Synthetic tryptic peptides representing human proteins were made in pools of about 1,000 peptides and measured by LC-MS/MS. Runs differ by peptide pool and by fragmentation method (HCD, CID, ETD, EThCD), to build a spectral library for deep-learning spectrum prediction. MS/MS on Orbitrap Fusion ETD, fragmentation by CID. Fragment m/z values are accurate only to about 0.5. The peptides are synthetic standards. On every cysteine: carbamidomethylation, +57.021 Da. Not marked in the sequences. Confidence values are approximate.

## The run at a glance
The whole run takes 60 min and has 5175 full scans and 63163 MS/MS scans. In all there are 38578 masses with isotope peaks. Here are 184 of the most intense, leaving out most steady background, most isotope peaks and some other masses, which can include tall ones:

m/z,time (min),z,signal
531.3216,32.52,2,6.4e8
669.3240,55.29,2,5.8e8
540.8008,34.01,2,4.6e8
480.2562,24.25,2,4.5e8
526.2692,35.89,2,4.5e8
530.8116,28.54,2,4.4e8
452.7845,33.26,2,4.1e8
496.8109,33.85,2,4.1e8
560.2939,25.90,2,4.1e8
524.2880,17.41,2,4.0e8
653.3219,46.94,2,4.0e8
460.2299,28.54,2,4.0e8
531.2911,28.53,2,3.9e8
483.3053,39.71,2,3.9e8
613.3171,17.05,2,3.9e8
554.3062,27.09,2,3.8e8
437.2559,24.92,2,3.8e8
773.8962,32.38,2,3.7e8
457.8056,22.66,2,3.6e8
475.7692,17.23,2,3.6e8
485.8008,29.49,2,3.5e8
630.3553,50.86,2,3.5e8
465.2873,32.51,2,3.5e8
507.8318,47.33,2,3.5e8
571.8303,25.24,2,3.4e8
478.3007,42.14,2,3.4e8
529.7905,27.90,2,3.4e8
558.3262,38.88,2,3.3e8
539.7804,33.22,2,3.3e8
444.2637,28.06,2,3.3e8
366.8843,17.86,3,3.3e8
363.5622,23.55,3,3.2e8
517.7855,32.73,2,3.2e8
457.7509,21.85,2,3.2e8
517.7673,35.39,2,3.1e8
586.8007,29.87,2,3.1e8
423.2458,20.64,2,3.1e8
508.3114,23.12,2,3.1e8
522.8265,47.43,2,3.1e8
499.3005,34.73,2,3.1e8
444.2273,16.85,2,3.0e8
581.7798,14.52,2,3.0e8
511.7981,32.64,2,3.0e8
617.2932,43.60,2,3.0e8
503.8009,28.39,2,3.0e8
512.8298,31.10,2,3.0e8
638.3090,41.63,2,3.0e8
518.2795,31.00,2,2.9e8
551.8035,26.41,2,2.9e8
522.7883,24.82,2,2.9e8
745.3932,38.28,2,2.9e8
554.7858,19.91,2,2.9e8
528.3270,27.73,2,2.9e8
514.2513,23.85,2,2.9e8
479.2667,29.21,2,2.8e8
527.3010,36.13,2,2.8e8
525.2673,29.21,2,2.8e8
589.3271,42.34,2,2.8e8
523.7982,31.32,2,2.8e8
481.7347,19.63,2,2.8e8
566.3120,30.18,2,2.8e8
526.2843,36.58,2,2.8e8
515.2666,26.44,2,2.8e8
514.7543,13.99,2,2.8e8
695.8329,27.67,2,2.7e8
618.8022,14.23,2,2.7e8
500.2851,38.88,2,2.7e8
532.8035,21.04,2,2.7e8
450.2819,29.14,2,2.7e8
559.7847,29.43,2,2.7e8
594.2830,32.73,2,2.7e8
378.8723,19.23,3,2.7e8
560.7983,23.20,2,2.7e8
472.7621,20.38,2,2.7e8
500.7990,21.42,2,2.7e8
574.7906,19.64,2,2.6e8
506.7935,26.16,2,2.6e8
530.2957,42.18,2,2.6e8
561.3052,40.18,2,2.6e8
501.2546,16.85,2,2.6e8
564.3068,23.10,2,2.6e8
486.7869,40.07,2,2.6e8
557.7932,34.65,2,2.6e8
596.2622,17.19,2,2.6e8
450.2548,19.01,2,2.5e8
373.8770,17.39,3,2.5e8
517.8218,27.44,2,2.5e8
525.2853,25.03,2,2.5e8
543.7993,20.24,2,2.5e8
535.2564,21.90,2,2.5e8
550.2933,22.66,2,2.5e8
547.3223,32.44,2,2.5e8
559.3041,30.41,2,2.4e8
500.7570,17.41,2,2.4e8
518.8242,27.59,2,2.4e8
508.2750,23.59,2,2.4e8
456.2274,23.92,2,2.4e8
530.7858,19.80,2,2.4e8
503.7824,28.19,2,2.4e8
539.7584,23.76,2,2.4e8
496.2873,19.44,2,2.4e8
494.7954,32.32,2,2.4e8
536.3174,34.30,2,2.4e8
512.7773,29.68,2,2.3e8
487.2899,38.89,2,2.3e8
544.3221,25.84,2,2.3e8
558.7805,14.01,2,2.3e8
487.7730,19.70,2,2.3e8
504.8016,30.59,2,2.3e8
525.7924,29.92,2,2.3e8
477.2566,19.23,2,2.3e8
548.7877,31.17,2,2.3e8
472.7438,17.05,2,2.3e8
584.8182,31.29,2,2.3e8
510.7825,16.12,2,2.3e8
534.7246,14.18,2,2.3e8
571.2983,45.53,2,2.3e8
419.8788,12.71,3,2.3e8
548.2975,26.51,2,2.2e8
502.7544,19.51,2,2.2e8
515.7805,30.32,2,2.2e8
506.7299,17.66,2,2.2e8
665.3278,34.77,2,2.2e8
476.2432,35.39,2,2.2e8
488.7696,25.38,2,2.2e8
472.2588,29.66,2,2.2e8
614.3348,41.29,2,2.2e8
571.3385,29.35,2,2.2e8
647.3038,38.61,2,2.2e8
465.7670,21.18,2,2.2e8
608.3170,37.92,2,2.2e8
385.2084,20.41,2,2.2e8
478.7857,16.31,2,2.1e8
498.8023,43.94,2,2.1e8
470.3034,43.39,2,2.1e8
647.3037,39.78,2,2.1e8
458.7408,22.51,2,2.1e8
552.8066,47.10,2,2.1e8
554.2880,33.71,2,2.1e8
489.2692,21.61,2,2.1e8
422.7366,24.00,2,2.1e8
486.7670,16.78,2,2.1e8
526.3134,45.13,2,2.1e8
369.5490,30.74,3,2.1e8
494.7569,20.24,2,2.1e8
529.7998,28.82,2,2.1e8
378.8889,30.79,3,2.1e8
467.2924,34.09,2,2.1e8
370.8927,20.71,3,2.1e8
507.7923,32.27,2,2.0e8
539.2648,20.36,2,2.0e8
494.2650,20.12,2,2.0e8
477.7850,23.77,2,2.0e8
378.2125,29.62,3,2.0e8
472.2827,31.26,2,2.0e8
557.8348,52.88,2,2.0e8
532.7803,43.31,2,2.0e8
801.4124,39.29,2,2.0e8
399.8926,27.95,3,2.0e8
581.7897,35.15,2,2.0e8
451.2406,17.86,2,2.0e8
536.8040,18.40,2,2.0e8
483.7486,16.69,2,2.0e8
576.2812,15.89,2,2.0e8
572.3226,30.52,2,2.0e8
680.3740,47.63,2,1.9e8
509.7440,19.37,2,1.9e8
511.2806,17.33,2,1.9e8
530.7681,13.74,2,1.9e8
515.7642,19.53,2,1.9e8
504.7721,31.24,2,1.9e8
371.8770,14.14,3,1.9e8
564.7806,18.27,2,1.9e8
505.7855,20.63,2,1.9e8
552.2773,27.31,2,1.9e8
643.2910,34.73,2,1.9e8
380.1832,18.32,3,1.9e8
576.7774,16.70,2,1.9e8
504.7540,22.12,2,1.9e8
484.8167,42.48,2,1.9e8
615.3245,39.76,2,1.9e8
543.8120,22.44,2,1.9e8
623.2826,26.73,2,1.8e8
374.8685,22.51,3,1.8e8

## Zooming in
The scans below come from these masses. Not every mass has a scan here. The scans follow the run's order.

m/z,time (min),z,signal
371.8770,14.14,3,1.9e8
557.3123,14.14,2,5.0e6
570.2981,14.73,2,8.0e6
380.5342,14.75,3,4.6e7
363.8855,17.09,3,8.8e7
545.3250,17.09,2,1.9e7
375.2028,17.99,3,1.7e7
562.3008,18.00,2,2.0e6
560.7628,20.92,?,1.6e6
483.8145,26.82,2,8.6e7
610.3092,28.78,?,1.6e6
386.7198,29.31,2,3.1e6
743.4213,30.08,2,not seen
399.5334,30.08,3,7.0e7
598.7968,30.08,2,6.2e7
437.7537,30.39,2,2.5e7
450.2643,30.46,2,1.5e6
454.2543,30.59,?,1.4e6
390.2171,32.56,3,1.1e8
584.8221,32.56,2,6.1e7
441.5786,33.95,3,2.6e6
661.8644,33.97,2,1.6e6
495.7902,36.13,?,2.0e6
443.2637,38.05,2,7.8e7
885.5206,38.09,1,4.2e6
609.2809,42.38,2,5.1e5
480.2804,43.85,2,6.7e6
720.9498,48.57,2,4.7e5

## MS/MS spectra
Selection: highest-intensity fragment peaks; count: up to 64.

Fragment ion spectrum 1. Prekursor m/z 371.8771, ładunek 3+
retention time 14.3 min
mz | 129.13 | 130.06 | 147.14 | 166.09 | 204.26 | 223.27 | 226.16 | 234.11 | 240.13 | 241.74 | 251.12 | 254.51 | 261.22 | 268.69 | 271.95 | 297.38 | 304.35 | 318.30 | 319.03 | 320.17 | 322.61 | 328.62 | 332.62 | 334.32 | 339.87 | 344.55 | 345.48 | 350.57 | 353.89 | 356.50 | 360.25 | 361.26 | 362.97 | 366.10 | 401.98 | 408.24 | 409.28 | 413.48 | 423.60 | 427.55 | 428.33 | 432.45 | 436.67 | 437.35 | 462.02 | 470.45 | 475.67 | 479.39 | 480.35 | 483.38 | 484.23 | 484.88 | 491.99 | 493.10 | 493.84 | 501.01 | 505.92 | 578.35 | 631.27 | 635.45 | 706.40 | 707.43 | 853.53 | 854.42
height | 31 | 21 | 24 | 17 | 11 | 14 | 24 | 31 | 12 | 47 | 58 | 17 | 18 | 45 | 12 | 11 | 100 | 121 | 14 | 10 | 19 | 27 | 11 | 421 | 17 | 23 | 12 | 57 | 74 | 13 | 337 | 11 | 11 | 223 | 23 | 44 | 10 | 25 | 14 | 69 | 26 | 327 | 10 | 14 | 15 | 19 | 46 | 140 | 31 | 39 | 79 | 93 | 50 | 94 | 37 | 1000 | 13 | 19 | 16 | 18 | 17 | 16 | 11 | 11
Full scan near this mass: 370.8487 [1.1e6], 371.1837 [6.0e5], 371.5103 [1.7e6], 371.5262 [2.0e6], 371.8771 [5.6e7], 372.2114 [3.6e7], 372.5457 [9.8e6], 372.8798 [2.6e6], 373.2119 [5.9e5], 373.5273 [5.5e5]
Assignment: IHREVAFNK
Posterior probability: 99%
Assignments: 129.13 y1-18, 147.14 y1, 251.12 b2, 268.69 b4(2+), 318.30 b5(2+), 334.32 y8(3+), 353.89 b6(2+), 366.10 precursor-18(3+), 408.24 y3, 409.28 y3+i, 427.55 b7(2+), 432.45 y7(2+), 479.39 y4, 480.35 y4+i, 484.23 b8(2+), 501.01 y8(2+)

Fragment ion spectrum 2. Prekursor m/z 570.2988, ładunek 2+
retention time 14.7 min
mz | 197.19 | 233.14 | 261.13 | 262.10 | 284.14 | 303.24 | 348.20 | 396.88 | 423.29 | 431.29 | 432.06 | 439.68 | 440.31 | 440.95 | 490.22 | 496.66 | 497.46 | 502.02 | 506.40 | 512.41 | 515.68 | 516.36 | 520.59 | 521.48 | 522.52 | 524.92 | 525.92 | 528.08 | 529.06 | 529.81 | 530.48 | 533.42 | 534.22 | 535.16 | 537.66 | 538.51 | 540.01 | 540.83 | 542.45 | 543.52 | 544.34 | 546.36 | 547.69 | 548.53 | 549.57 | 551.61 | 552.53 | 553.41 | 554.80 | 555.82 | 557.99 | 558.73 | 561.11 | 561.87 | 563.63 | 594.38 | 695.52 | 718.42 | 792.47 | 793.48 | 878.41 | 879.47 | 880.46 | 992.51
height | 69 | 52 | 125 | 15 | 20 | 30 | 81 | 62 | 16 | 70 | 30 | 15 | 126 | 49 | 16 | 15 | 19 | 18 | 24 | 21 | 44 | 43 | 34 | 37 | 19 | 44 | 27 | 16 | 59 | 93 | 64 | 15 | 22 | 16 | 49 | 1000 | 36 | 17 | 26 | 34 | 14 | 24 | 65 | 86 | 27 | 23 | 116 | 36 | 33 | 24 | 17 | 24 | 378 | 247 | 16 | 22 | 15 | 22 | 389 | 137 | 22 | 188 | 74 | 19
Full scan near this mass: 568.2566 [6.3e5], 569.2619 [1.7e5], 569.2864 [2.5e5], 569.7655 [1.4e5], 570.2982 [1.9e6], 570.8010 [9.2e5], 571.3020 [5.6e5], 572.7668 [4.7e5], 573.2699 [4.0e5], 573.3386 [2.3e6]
Assignment: M[Oxidation]LSPTYKQR
Posterior probability: 99%
Assignments: 233.14 a2, 261.13 b2, 303.24 y2, 348.20 b3, 396.88 y6(2+), 431.29 y3, 440.31 y7(2+), 546.36 b5, 561.11 precursor-18(2+), 594.38 y4, 792.47 y6, 793.48 y6+i, 879.47 y7, 880.46 y7+i

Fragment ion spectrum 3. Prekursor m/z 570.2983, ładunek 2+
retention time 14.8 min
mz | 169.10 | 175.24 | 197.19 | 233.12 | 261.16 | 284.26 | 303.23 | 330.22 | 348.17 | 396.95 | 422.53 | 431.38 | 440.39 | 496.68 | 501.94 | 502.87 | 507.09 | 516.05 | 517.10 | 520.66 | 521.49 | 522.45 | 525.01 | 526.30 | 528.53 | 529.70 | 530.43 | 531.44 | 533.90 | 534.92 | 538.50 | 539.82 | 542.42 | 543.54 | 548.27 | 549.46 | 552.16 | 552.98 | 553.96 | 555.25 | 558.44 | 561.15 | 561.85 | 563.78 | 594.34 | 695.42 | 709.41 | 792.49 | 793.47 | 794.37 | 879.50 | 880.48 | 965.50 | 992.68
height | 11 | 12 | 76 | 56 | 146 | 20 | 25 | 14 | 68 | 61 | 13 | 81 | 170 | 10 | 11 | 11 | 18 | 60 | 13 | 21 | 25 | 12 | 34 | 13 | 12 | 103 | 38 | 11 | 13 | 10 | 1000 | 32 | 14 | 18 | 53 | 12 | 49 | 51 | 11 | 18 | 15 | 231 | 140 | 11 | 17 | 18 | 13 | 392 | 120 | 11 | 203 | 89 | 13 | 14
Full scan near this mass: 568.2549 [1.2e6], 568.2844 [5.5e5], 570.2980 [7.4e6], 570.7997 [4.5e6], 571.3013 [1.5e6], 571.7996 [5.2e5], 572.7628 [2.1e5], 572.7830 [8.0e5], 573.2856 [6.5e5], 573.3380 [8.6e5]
The same precursor as scan 2 and at about the same time. Recurring here: that scan's b2, b3, y2, y3, y6, y6(2+), y7 and y7(2+).
Assignment: M[Oxidation]LSPTYKQR
Posterior probability: 99%
Assignments: 233.12 a2, 261.16 b2, 303.23 y2, 348.17 b3, 396.95 y6(2+), 431.38 y3, 440.39 y7(2+), 561.15 precursor-18(2+), 792.49 y6, 793.47 y6+i, 879.50 y7, 880.48 y7+i

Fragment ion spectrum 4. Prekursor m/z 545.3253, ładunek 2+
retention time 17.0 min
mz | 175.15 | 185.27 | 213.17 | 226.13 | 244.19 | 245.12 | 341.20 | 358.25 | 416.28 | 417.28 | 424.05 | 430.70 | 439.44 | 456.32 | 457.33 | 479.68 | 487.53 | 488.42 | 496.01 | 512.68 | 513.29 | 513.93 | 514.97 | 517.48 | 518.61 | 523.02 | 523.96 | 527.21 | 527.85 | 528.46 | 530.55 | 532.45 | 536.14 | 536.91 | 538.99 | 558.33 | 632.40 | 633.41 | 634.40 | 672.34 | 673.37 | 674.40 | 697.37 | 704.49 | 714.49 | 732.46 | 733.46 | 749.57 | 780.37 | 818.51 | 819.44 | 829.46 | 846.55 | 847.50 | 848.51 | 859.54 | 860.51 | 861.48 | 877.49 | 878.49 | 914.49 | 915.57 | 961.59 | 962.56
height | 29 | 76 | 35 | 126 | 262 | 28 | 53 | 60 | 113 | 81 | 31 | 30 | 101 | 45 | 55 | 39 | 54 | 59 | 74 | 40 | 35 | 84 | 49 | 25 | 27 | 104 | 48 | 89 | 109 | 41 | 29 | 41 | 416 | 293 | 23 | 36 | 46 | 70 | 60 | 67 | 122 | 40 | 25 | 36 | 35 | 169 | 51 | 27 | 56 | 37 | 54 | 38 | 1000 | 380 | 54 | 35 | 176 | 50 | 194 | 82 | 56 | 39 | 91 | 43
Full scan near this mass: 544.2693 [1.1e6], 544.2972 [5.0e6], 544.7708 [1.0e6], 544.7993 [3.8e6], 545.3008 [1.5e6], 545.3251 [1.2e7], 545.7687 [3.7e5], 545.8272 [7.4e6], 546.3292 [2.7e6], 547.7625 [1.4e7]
Assignment: VIYRTVNPK
Posterior probability: 99%
Assignments: 185.27 a2, 213.17 b2, 226.13 y2-18, 244.19 y2, 341.20 y3-17, 439.44 y7(2+), 457.33 y4, 532.45 b4, 536.14 precursor-18(2+), 558.33 y5, 633.41 b5, 704.49 a6, 732.46 b6, 733.46 b6+i, 818.51 a7, 829.46 b7-17, 846.55 b7, 847.50 b7+i, 859.54 y7-18, 860.51 y7-17, 861.48 y7-17+i, 877.49 y7, 878.49 y7+i

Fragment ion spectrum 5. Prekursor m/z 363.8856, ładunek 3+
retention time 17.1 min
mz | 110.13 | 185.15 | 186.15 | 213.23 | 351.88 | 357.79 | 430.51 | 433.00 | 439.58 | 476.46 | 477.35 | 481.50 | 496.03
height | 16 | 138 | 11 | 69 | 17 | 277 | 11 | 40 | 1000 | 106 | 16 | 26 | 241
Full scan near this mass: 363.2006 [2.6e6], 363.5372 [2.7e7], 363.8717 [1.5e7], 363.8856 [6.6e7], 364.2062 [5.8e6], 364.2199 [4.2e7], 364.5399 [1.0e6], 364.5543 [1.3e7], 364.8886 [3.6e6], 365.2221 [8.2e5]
Assignment: VIYRTVNPK
Posterior probability: 90%
Assignments: 185.15 a2, 213.23 b2, 357.79 y6(2+) or b6-18(2+), 439.58 y7(2+), 496.03 y8(2+)

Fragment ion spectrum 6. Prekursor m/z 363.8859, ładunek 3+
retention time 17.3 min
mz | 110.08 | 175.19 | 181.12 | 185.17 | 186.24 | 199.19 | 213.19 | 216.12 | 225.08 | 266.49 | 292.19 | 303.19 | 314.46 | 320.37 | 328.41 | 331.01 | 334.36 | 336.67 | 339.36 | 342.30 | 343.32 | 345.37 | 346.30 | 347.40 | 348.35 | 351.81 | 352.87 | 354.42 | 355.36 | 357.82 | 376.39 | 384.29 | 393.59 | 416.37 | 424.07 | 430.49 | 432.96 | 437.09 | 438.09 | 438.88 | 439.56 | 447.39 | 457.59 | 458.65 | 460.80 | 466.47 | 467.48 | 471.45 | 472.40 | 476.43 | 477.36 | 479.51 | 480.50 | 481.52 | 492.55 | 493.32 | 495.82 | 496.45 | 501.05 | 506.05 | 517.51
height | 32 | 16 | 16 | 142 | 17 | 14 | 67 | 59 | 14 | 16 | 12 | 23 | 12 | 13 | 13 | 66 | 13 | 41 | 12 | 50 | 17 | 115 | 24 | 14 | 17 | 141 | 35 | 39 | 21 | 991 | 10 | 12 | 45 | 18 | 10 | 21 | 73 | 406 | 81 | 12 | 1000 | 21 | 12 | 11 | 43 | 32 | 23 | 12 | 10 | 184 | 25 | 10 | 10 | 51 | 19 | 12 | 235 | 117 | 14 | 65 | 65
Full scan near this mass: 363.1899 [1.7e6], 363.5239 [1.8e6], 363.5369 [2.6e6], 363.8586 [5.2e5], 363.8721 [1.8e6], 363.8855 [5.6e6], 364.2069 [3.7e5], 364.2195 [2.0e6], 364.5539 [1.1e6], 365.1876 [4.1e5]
Same precursor as scan 5 and at about the same time. The peaks in common include that scan's b2, y7(2+) and y8(2+).
Assignment: VIYRTVNPK
Posterior probability: 95%
Assignments: 185.17 a2, 213.19 b2, 439.56 y7(2+), 495.82 y8(2+)

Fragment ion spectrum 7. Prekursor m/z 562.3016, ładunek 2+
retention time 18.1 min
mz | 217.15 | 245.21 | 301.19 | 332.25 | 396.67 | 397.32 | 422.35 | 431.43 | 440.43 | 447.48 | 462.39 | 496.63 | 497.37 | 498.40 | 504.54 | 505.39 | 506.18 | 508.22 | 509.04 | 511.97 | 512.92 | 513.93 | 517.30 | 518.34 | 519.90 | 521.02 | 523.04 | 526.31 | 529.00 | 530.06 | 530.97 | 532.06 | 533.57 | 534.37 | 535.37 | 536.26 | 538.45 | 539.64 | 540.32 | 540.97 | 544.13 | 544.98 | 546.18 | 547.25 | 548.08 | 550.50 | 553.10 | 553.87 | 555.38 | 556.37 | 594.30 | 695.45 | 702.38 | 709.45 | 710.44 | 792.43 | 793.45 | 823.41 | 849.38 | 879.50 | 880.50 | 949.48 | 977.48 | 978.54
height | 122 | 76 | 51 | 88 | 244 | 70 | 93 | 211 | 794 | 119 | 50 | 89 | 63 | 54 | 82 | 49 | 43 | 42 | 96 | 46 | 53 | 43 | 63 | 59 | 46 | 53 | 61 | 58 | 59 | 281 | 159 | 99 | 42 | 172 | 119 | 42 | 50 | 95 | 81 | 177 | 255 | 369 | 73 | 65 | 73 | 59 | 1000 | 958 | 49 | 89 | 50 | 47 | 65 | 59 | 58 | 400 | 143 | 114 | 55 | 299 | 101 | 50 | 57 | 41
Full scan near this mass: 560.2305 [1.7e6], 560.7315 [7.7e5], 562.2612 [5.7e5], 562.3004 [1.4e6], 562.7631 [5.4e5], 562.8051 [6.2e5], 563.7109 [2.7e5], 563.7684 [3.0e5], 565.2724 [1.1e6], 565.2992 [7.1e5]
Relative to scan 3, the neutral mass is about 15.99 Da lighter. The peaks in common include that scan's y6, y6(2+), y7 and y7(2+). Moved by the same mass: scan 3's b2 to 245.21, b3 to 332.25.
Assignment: MLSPTYKQR
Posterior probability: 99%
Assignments: 217.15 a2, 245.21 b2, 332.25 b3, 396.67 y6(2+), 431.43 y3 or y7-18(2+), 440.43 y7(2+), 530.06 b5, 553.10 precursor-18(2+), 594.30 y4, 695.45 y5, 792.43 y6, 793.45 y6+i, 879.50 y7, 880.50 y7+i, 949.48 b8

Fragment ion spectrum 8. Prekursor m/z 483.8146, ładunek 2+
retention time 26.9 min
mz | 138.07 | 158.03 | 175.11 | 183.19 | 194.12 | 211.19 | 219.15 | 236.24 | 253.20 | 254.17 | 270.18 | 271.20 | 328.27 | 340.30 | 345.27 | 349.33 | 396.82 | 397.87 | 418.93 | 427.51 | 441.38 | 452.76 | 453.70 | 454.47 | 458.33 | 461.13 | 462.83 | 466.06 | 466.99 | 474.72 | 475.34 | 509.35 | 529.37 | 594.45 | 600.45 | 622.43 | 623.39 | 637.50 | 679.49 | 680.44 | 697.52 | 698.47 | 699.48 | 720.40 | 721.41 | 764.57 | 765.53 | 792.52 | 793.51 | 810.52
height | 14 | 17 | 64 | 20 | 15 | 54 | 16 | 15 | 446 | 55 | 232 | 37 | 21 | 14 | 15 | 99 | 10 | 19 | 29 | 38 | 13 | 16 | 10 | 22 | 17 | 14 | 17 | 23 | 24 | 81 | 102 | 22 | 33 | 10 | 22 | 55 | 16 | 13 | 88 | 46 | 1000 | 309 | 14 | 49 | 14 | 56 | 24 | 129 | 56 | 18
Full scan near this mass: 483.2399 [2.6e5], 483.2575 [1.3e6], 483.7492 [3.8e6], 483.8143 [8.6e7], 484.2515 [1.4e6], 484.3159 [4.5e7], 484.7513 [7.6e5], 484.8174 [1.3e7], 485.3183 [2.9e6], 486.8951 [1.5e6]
Assignment: LRPAALGLR
Posterior probability: 99%
Assignments: 175.11 y1, 253.20 b2-17, 270.18 b2, 328.27 y3-17, 345.27 y3, 349.33 b3-18 or y7(2+), 427.51 y8(2+), 474.72 precursor-18(2+), 509.35 b5, 529.37 y5, 600.45 y6, 622.43 b6, 623.39 b6+i, 679.49 b7, 697.52 y7, 698.47 y7+i, 764.57 a8, 792.52 b8, 793.51 b8+i

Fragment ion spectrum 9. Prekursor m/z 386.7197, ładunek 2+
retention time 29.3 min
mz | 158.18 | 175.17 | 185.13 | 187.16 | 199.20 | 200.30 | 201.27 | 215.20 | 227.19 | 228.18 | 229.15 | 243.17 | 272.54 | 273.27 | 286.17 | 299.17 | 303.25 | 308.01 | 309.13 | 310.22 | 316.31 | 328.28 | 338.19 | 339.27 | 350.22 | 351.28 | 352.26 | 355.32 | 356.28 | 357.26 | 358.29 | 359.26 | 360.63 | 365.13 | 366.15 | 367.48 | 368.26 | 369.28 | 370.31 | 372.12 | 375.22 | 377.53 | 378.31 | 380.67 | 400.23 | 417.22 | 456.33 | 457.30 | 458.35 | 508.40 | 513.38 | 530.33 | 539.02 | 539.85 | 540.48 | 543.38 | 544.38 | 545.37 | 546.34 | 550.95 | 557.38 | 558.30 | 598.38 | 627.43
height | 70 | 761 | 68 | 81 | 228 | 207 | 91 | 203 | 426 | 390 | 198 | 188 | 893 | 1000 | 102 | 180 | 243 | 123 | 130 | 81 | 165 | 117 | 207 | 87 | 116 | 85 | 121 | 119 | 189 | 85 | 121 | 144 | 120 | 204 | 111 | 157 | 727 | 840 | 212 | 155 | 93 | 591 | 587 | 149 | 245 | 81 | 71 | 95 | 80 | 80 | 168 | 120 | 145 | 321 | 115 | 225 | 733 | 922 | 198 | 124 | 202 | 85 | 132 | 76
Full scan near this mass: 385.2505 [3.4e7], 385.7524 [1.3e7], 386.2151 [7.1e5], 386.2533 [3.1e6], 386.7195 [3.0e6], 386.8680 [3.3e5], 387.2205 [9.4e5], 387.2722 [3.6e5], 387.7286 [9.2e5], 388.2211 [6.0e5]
Assignment: unknown

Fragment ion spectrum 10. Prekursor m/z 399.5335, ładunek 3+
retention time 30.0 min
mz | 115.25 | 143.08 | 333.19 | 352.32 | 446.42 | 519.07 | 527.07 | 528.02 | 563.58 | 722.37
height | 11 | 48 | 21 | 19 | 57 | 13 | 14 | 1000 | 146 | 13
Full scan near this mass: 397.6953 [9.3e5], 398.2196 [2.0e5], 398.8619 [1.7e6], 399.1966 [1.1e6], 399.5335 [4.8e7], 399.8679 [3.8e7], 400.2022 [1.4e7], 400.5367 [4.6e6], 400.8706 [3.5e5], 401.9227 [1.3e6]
Assignment: AAYSWREWK
Posterior probability: 99%
Assignments: 143.08 b2, 333.19 y2, 446.42 y6(2+), 528.02 y7(2+), 563.58 y8(2+)

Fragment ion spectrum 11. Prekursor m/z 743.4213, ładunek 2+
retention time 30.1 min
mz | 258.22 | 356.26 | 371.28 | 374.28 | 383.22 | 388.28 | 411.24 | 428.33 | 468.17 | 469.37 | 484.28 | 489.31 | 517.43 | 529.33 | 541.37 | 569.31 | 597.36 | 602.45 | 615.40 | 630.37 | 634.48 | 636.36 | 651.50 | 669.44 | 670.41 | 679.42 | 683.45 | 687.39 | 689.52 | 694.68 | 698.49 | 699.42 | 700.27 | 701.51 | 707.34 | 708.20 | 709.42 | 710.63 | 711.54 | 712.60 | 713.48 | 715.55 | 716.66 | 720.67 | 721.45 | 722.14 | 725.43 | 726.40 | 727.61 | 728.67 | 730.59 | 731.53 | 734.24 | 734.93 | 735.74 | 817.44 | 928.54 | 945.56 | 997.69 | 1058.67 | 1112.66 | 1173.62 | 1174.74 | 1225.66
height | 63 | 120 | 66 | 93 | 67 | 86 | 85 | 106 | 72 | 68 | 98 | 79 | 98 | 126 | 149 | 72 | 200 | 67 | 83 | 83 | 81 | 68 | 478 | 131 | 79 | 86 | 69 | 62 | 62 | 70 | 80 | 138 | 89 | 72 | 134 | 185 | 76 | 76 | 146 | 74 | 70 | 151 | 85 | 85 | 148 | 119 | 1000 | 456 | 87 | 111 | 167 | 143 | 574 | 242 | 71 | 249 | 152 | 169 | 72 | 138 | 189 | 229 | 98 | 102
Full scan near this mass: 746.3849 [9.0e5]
Assignment: ALKDIQSGALDINK
Posterior probability: 99%
Assignments: 356.26 y3-18, 374.28 y3, 411.24 b4-17, 428.33 b4, 489.31 y4, 541.37 b5, 602.45 y5, 651.50 y12(2+) or b6-18, 669.44 b6, 708.20 y13(2+), 730.59 y7, 734.24 precursor-18(2+), 817.44 y8, 928.54 y9-17, 945.56 y9, 997.69 b10, 1058.67 y10, 1112.66 b11, 1173.62 y11, 1174.74 y11+i, 1225.66 b12

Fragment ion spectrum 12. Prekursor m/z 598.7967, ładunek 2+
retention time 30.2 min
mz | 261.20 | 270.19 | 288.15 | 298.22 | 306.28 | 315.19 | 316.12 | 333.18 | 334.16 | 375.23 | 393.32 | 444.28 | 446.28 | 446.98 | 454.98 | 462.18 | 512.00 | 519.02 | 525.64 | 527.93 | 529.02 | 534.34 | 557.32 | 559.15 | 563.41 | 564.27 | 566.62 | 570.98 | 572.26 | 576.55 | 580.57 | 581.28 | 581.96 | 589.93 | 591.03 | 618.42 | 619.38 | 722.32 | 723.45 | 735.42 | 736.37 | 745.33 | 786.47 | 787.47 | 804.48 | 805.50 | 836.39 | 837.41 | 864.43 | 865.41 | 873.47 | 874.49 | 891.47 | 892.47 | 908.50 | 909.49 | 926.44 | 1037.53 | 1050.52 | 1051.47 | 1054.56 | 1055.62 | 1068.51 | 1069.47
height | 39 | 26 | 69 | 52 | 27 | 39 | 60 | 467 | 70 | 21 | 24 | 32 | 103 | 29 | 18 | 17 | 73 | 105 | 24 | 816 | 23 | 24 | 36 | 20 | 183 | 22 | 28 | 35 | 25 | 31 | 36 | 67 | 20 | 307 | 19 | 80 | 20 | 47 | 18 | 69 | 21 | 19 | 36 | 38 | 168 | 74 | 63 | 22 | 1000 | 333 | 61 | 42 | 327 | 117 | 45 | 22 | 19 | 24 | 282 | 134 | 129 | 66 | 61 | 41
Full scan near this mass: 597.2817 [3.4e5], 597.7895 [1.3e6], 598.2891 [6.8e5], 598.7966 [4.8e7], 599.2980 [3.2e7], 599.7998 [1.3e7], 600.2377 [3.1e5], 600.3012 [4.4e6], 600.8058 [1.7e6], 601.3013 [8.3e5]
The same neutral mass as scan 10, in a different charge state and at about the same time. Recurring here: that scan's y2, y6(2+), y7(2+) and y8(2+).
Assignment: AAYSWREWK
Posterior probability: 99%
Assignments: 288.15 b3-18, 306.28 b3, 315.19 y2-18, 316.12 y2-17, 333.18 y2, 375.23 b4-18, 393.32 b4, 444.28 y3-18, 446.28 y6(2+), 519.02 y7-18(2+), 527.93 y7(2+), 563.41 y8(2+), 589.93 precursor-18(2+), 618.42 y4, 619.38 y4+i, 735.42 b6, 736.37 b6+i, 786.47 y5-18, 787.47 y5-17, 804.48 y5, 805.50 y5+i, 864.43 b7, 865.41 b7+i, 873.47 y6-18, 891.47 y6, 892.47 y6+i, 1037.53 y7-17, 1050.52 b8, 1051.47 b8+i, 1054.56 y7, 1055.62 y7+i

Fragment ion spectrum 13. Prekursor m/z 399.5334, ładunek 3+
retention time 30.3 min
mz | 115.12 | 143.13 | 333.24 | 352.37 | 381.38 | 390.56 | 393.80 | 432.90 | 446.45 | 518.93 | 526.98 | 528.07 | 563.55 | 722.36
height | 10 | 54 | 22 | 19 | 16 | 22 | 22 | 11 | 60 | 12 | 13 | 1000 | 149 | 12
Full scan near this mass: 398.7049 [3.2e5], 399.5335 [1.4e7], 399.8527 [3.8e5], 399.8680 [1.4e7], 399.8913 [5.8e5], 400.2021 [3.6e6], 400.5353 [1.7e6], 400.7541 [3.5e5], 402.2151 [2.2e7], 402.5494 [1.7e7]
Same precursor as scan 10 and at about the same time. Recurring here: that scan's b2, y2, y6(2+), y7(2+) and y8(2+).
Assignment: AAYSWREWK
Posterior probability: 98%
Assignments: 143.13 b2, 333.24 y2, 446.45 y6(2+), 528.07 y7(2+), 563.55 y8(2+)

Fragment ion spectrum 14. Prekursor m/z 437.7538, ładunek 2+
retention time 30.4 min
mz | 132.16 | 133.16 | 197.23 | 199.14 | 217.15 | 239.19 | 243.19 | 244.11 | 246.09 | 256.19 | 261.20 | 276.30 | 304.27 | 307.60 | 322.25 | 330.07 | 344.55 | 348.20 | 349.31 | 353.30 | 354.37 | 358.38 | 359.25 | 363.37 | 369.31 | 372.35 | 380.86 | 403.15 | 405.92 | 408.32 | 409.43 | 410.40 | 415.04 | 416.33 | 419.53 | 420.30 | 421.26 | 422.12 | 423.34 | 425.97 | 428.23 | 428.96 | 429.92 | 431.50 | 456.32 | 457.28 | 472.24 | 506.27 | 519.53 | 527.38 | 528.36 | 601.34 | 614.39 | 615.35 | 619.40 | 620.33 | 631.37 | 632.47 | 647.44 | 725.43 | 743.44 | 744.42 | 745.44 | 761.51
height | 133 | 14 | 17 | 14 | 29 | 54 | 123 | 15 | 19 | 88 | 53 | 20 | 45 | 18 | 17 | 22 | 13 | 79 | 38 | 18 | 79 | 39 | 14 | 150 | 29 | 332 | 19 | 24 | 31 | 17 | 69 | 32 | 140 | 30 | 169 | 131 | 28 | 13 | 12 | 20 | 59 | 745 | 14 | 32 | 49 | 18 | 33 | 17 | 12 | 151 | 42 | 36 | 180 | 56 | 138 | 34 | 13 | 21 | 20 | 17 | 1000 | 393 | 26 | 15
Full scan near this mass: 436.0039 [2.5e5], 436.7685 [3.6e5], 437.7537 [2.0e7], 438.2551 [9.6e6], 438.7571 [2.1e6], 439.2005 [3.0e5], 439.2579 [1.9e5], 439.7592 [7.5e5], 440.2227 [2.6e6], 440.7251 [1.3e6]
Assignment: VRISASEL
Posterior probability: 99%
Assignments: 132.16 y1, 239.19 b2-17, 243.19 y2-18, 256.19 b2, 261.20 y2, 348.20 y3, 363.37 b7-18(2+), 369.31 b3, 372.35 b7(2+), 428.96 precursor-18(2+), 456.32 b4, 457.28 b4+i, 527.38 b5, 528.36 b5+i, 601.34 y6-18, 614.39 b6, 615.35 b6+i, 619.40 y6, 620.33 y6+i, 743.44 b7, 744.42 b7+i

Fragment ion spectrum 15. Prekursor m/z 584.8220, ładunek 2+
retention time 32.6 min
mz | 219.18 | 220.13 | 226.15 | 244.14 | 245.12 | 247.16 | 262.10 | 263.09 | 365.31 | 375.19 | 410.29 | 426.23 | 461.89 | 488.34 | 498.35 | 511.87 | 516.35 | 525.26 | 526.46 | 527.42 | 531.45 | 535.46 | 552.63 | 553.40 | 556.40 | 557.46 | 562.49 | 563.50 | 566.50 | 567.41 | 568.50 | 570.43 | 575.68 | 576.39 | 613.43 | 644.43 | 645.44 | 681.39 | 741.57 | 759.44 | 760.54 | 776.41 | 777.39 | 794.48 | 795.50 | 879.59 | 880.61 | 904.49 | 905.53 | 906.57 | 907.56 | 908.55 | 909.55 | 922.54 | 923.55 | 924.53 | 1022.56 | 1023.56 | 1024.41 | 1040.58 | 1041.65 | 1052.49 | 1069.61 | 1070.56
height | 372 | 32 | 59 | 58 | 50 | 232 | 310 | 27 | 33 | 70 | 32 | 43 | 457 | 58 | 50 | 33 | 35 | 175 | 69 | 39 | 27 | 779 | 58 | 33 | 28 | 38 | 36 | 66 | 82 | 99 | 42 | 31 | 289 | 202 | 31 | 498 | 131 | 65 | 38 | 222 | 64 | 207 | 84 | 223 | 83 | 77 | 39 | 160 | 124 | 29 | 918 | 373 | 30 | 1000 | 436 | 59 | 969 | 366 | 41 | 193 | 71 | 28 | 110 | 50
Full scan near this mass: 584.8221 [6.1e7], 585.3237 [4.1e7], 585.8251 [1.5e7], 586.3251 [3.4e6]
Assignment: VFYDRLIDK
Posterior probability: 99%
Assignments: 219.18 a2, 244.14 y2-18, 247.16 b2, 262.10 y2, 375.19 y3, 410.29 b3, 461.89 y7(2+), 488.34 y4, 525.26 b4, 535.46 y8(2+), 575.68 precursor-18(2+), 644.43 y5, 645.44 y5+i, 681.39 b5, 759.44 y6, 760.54 y6+i, 776.41 b6-18, 794.48 b6, 795.50 b6+i, 904.49 y7-18, 907.56 b7, 908.55 b7+i, 922.54 y7, 923.55 y7+i, 1022.56 b8, 1023.56 b8+i, 1052.49 y8-17, 1069.61 y8, 1070.56 y8+i

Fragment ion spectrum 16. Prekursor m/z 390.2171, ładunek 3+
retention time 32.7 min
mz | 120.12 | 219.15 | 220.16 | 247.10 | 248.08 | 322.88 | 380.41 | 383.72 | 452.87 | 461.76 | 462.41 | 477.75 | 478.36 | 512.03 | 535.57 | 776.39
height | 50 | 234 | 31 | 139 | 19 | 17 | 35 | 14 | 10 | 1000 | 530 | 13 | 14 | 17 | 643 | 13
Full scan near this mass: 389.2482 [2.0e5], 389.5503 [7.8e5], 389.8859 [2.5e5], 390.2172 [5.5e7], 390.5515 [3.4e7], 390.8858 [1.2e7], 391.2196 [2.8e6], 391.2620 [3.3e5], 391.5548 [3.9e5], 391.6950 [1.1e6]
Same neutral mass as scan 15, in a different charge state and at about the same time. The peaks in common include that scan's b2, y7(2+) and y8(2+).
Assignment: VFYDRLIDK
Posterior probability: 99%
Assignments: 120.12 immonium F, 219.15 a2, 247.10 b2, 380.41 y6(2+), 461.76 y7(2+), 535.57 y8(2+)

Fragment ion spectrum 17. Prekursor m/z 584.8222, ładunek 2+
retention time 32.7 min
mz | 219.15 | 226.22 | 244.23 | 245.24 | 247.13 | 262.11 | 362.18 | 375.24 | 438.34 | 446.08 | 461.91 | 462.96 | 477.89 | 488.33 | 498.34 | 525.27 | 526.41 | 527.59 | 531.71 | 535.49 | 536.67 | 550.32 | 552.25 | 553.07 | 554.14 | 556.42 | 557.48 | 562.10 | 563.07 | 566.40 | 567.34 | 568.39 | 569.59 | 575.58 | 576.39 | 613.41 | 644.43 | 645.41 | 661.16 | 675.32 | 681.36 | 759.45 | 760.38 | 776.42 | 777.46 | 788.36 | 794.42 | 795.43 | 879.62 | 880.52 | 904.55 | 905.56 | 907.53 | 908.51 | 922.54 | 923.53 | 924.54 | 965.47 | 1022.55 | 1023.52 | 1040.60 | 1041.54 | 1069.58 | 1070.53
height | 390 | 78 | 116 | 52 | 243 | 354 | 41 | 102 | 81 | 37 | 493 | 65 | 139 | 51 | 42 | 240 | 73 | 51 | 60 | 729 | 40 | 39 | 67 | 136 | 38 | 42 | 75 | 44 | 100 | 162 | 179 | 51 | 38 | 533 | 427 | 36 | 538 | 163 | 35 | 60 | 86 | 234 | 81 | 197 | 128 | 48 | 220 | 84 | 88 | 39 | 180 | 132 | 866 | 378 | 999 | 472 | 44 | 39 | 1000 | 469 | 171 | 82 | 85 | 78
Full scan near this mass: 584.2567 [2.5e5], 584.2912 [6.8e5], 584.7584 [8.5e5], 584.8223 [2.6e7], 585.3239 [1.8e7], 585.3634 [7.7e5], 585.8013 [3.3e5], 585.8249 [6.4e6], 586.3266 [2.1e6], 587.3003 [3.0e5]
The same neutral mass as scan 16, in a different charge state and at about the same time. The peaks in common include that scan's b2, y7(2+) and y8(2+).
Assignment: VFYDRLIDK
Posterior probability: 99%
Assignments: 219.15 a2, 244.23 y2-18, 247.13 b2, 262.11 y2, 375.24 y3, 461.91 y7(2+), 488.33 y4, 525.27 b4, 526.41 b4+i, 535.49 y8(2+), 575.58 precursor-18(2+), 644.43 y5, 645.41 y5+i, 681.36 b5, 759.45 y6, 760.38 y6+i, 776.42 b6-18, 777.46 b6-18+i, 794.42 b6, 795.43 b6+i, 904.55 y7-18, 905.56 y7-18+i, 907.53 b7, 908.51 b7+i, 922.54 y7, 923.53 y7+i, 1022.55 b8, 1023.52 b8+i, 1069.58 y8

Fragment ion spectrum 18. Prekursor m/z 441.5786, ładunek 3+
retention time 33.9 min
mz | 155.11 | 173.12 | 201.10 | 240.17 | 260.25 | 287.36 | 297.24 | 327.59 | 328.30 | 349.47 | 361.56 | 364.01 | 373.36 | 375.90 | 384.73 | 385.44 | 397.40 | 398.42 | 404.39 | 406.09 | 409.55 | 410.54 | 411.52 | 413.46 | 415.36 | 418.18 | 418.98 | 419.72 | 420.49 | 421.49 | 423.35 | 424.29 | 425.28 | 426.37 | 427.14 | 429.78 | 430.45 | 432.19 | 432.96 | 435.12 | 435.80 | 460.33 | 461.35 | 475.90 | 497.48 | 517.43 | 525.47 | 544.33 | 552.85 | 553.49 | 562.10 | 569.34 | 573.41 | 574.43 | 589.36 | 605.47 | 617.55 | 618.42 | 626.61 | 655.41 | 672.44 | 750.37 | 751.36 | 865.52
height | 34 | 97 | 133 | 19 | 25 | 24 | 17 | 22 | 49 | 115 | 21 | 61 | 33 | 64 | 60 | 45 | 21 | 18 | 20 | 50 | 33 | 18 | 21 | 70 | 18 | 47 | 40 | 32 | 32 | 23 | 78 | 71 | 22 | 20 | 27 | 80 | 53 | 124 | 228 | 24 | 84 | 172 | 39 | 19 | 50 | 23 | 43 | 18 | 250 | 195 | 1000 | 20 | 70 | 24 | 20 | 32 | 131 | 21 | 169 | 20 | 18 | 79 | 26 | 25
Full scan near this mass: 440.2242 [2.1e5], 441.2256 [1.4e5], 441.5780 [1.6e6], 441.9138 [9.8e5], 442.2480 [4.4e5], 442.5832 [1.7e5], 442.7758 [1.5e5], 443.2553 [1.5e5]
Assignment: AEEKYEISLLK
Posterior probability: 99%
Assignments: 173.12 a2, 201.10 b2, 260.25 y2, 287.36 y5(2+), 373.36 y3, 432.19 b7(2+), 435.80 precursor-18(3+), 460.33 y4, 461.35 y4+i, 497.48 y8(2+), 552.85 y9-18(2+), 562.10 y9(2+), 573.41 y5, 574.43 y5+i, 617.55 y10-18(2+), 626.61 y10(2+), 750.37 b6, 751.36 b6+i, 865.52 y7

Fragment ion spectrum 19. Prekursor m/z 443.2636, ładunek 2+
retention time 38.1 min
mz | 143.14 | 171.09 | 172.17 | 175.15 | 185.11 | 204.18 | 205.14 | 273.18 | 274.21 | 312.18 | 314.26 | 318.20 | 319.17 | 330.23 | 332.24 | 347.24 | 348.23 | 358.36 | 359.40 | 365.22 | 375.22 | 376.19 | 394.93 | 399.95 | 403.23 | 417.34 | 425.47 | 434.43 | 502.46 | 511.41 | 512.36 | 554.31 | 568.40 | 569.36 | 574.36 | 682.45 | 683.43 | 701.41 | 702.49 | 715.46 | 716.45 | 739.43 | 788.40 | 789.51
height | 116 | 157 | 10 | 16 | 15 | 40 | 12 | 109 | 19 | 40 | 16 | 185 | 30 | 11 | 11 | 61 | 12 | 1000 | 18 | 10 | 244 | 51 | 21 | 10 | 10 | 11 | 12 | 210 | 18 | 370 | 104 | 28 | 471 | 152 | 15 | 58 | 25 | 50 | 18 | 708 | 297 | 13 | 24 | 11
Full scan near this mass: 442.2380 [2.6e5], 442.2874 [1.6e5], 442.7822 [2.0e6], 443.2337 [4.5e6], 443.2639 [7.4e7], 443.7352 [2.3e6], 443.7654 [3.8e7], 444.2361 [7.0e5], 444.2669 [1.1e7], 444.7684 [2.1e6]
Assignment: GLFGPPIGK
Posterior probability: 99%
Assignments: 143.14 a2, 171.09 b2, 204.18 y2, 318.20 b3, 347.24 a4, 358.36 y7(2+), 375.22 b4, 376.19 b4+i, 434.43 precursor-18(2+), 511.41 y5, 512.36 y5+i, 568.40 y6, 569.36 b6, 682.45 b7, 683.43 b7+i, 715.46 y7, 716.45 y7+i

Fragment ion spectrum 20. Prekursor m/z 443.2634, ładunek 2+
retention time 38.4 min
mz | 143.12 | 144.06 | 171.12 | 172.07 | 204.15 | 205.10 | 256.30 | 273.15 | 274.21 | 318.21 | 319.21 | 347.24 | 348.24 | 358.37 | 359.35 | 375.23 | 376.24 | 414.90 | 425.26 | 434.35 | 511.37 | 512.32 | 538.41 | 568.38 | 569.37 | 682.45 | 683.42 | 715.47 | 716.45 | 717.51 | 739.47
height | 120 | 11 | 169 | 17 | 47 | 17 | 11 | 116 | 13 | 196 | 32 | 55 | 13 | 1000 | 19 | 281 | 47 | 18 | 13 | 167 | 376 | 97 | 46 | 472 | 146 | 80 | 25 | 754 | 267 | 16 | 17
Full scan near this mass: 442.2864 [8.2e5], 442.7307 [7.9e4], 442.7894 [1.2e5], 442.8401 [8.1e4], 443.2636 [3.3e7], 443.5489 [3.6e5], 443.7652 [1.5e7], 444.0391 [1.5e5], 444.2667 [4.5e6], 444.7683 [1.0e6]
The same precursor as scan 19 and at about the same time. Shared peaks include scan 19's b4, b6, b7, y2, y5, y6, y7 and y7(2+).
Assignment: GLFGPPIGK
Posterior probability: 99%
Assignments: 143.12 a2, 171.12 b2, 204.15 y2, 318.21 b3, 347.24 a4, 358.37 y7(2+), 375.23 b4, 376.24 b4+i, 434.35 precursor-18(2+), 511.37 y5, 512.32 y5+i, 568.38 y6, 569.37 b6, 682.45 b7, 683.42 b7+i, 715.47 y7, 716.45 y7+i, 739.47 b8

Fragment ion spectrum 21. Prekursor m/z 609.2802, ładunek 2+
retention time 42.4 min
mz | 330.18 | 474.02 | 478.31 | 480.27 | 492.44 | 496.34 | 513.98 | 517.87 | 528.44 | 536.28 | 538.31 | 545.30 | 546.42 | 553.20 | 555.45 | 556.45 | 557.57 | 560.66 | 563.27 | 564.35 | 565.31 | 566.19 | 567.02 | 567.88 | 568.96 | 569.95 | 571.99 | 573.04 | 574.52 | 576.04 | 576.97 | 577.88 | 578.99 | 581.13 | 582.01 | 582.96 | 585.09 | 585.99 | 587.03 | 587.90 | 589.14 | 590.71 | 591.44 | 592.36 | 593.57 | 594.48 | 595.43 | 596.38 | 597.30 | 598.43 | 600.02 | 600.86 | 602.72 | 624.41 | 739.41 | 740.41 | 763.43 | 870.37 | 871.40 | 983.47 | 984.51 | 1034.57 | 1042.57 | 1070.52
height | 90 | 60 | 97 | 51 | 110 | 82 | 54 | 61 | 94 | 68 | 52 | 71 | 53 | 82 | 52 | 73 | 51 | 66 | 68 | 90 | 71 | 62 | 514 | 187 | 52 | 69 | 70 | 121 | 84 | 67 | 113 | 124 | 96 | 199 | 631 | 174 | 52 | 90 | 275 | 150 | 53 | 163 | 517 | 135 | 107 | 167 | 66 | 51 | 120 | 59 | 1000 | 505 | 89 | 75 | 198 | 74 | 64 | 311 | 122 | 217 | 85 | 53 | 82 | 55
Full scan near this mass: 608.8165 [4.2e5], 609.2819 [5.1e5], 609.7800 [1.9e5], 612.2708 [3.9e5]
Assignment: FSIMDFNSEK
Posterior probability: 99%
Assignments: 330.18 b3-18, 492.44 y8(2+), 594.48 b5, 595.43 b5+i, 600.02 precursor-18(2+), 624.41 y5, 739.41 y6, 740.41 y6+i, 870.37 y7, 871.40 y7+i, 983.47 y8, 984.51 y8+i, 1070.52 y9

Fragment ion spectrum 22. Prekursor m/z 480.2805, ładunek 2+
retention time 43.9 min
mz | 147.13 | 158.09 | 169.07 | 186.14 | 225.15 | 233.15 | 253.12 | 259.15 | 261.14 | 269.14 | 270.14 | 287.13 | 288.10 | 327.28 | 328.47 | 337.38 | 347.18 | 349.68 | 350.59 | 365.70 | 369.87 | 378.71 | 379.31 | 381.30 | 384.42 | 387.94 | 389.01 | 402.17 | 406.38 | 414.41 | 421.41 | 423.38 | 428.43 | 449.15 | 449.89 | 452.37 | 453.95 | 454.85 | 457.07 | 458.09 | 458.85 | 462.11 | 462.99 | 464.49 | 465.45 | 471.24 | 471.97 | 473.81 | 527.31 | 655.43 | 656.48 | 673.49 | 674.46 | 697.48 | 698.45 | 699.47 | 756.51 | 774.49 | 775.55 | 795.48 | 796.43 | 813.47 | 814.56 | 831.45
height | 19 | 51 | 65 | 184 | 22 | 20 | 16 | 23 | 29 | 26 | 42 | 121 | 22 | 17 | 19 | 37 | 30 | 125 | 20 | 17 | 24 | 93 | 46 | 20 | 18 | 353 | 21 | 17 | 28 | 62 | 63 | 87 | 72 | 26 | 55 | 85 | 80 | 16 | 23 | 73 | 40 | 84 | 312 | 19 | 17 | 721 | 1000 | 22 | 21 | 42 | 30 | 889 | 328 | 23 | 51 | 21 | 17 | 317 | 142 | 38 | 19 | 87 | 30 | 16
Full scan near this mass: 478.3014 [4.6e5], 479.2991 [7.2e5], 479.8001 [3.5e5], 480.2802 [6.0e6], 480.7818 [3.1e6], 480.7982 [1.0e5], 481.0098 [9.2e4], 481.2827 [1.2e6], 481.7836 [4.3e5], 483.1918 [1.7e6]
Assignment: NATPTKSIK
Posterior probability: 95%
Assignments: 147.13 y1, 158.09 a2, 169.07 b2-17, 186.14 b2, 259.15 a3, 269.14 b3-18, 270.14 b3-17, 287.13 b3, 337.38 y6(2+), 347.18 y3, 378.71 y7-18(2+), 387.94 y7(2+), 423.38 y8(2+), 471.24 precursor-18(2+), 655.43 y6-18, 673.49 y6, 674.46 y6+i, 774.49 y7, 775.55 y7+i, 795.48 b8-18, 813.47 b8, 814.56 b8+i

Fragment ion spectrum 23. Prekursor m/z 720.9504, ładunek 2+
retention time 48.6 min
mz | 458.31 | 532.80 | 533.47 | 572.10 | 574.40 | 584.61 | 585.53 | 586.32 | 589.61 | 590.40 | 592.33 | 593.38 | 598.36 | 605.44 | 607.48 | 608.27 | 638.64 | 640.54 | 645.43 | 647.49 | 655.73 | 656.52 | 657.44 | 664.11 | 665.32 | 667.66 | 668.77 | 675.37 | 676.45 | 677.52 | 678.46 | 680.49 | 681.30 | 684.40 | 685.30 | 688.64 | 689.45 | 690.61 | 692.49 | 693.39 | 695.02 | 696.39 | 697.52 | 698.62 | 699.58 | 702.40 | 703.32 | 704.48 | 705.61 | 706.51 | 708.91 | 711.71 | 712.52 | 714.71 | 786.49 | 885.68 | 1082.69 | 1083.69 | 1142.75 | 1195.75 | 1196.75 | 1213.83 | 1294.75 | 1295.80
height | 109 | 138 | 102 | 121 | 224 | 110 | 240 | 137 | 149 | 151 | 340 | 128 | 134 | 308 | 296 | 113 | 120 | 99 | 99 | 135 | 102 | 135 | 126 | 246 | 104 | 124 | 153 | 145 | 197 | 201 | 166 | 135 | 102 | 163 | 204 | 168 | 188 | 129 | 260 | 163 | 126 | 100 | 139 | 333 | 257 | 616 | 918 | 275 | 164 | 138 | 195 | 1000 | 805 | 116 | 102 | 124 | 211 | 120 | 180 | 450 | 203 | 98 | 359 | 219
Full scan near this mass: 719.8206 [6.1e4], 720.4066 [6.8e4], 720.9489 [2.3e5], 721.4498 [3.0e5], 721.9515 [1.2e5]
Assignment: NLAGSLVRLSALVK
Posterior probability: 99%
Assignments: 572.10 y11(2+), 607.48 y12(2+), 664.11 y13(2+), 711.71 precursor-18(2+), 786.49 y7, 885.68 y8, 1082.69 b11, 1083.69 b11+i, 1142.75 y11, 1195.75 b12, 1196.75 b12+i, 1213.83 y12, 1294.75 b13, 1295.80 b13+i

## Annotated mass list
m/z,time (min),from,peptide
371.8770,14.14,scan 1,IHREVAFNK
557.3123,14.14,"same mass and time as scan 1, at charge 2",IHREVAFNK
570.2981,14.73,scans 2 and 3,M[Oxidation]LSPTYKQR
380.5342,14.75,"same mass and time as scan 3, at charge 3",M[Oxidation]LSPTYKQR
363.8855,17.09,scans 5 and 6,VIYRTVNPK
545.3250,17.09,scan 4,VIYRTVNPK
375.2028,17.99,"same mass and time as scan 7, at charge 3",MLSPTYKQR
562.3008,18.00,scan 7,MLSPTYKQR
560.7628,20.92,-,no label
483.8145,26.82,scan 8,LRPAALGLR
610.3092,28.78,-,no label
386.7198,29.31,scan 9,no label
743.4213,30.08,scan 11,ALKDIQSGALDINK
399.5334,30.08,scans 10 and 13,AAYSWREWK
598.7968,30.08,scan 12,AAYSWREWK
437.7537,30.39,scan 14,VRISASEL
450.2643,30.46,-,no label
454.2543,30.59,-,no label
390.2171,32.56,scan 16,VFYDRLIDK
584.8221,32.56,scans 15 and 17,VFYDRLIDK
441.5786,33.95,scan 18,AEEKYEISLLK
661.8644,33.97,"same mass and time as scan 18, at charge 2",AEEKYEISLLK
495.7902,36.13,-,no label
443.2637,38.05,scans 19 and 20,GLFGPPIGK
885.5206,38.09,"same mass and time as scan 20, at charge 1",GLFGPPIGK
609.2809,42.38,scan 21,FSIMDFNSEK
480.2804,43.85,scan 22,NATPTKSIK
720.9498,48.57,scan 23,NLAGSLVRLSALVK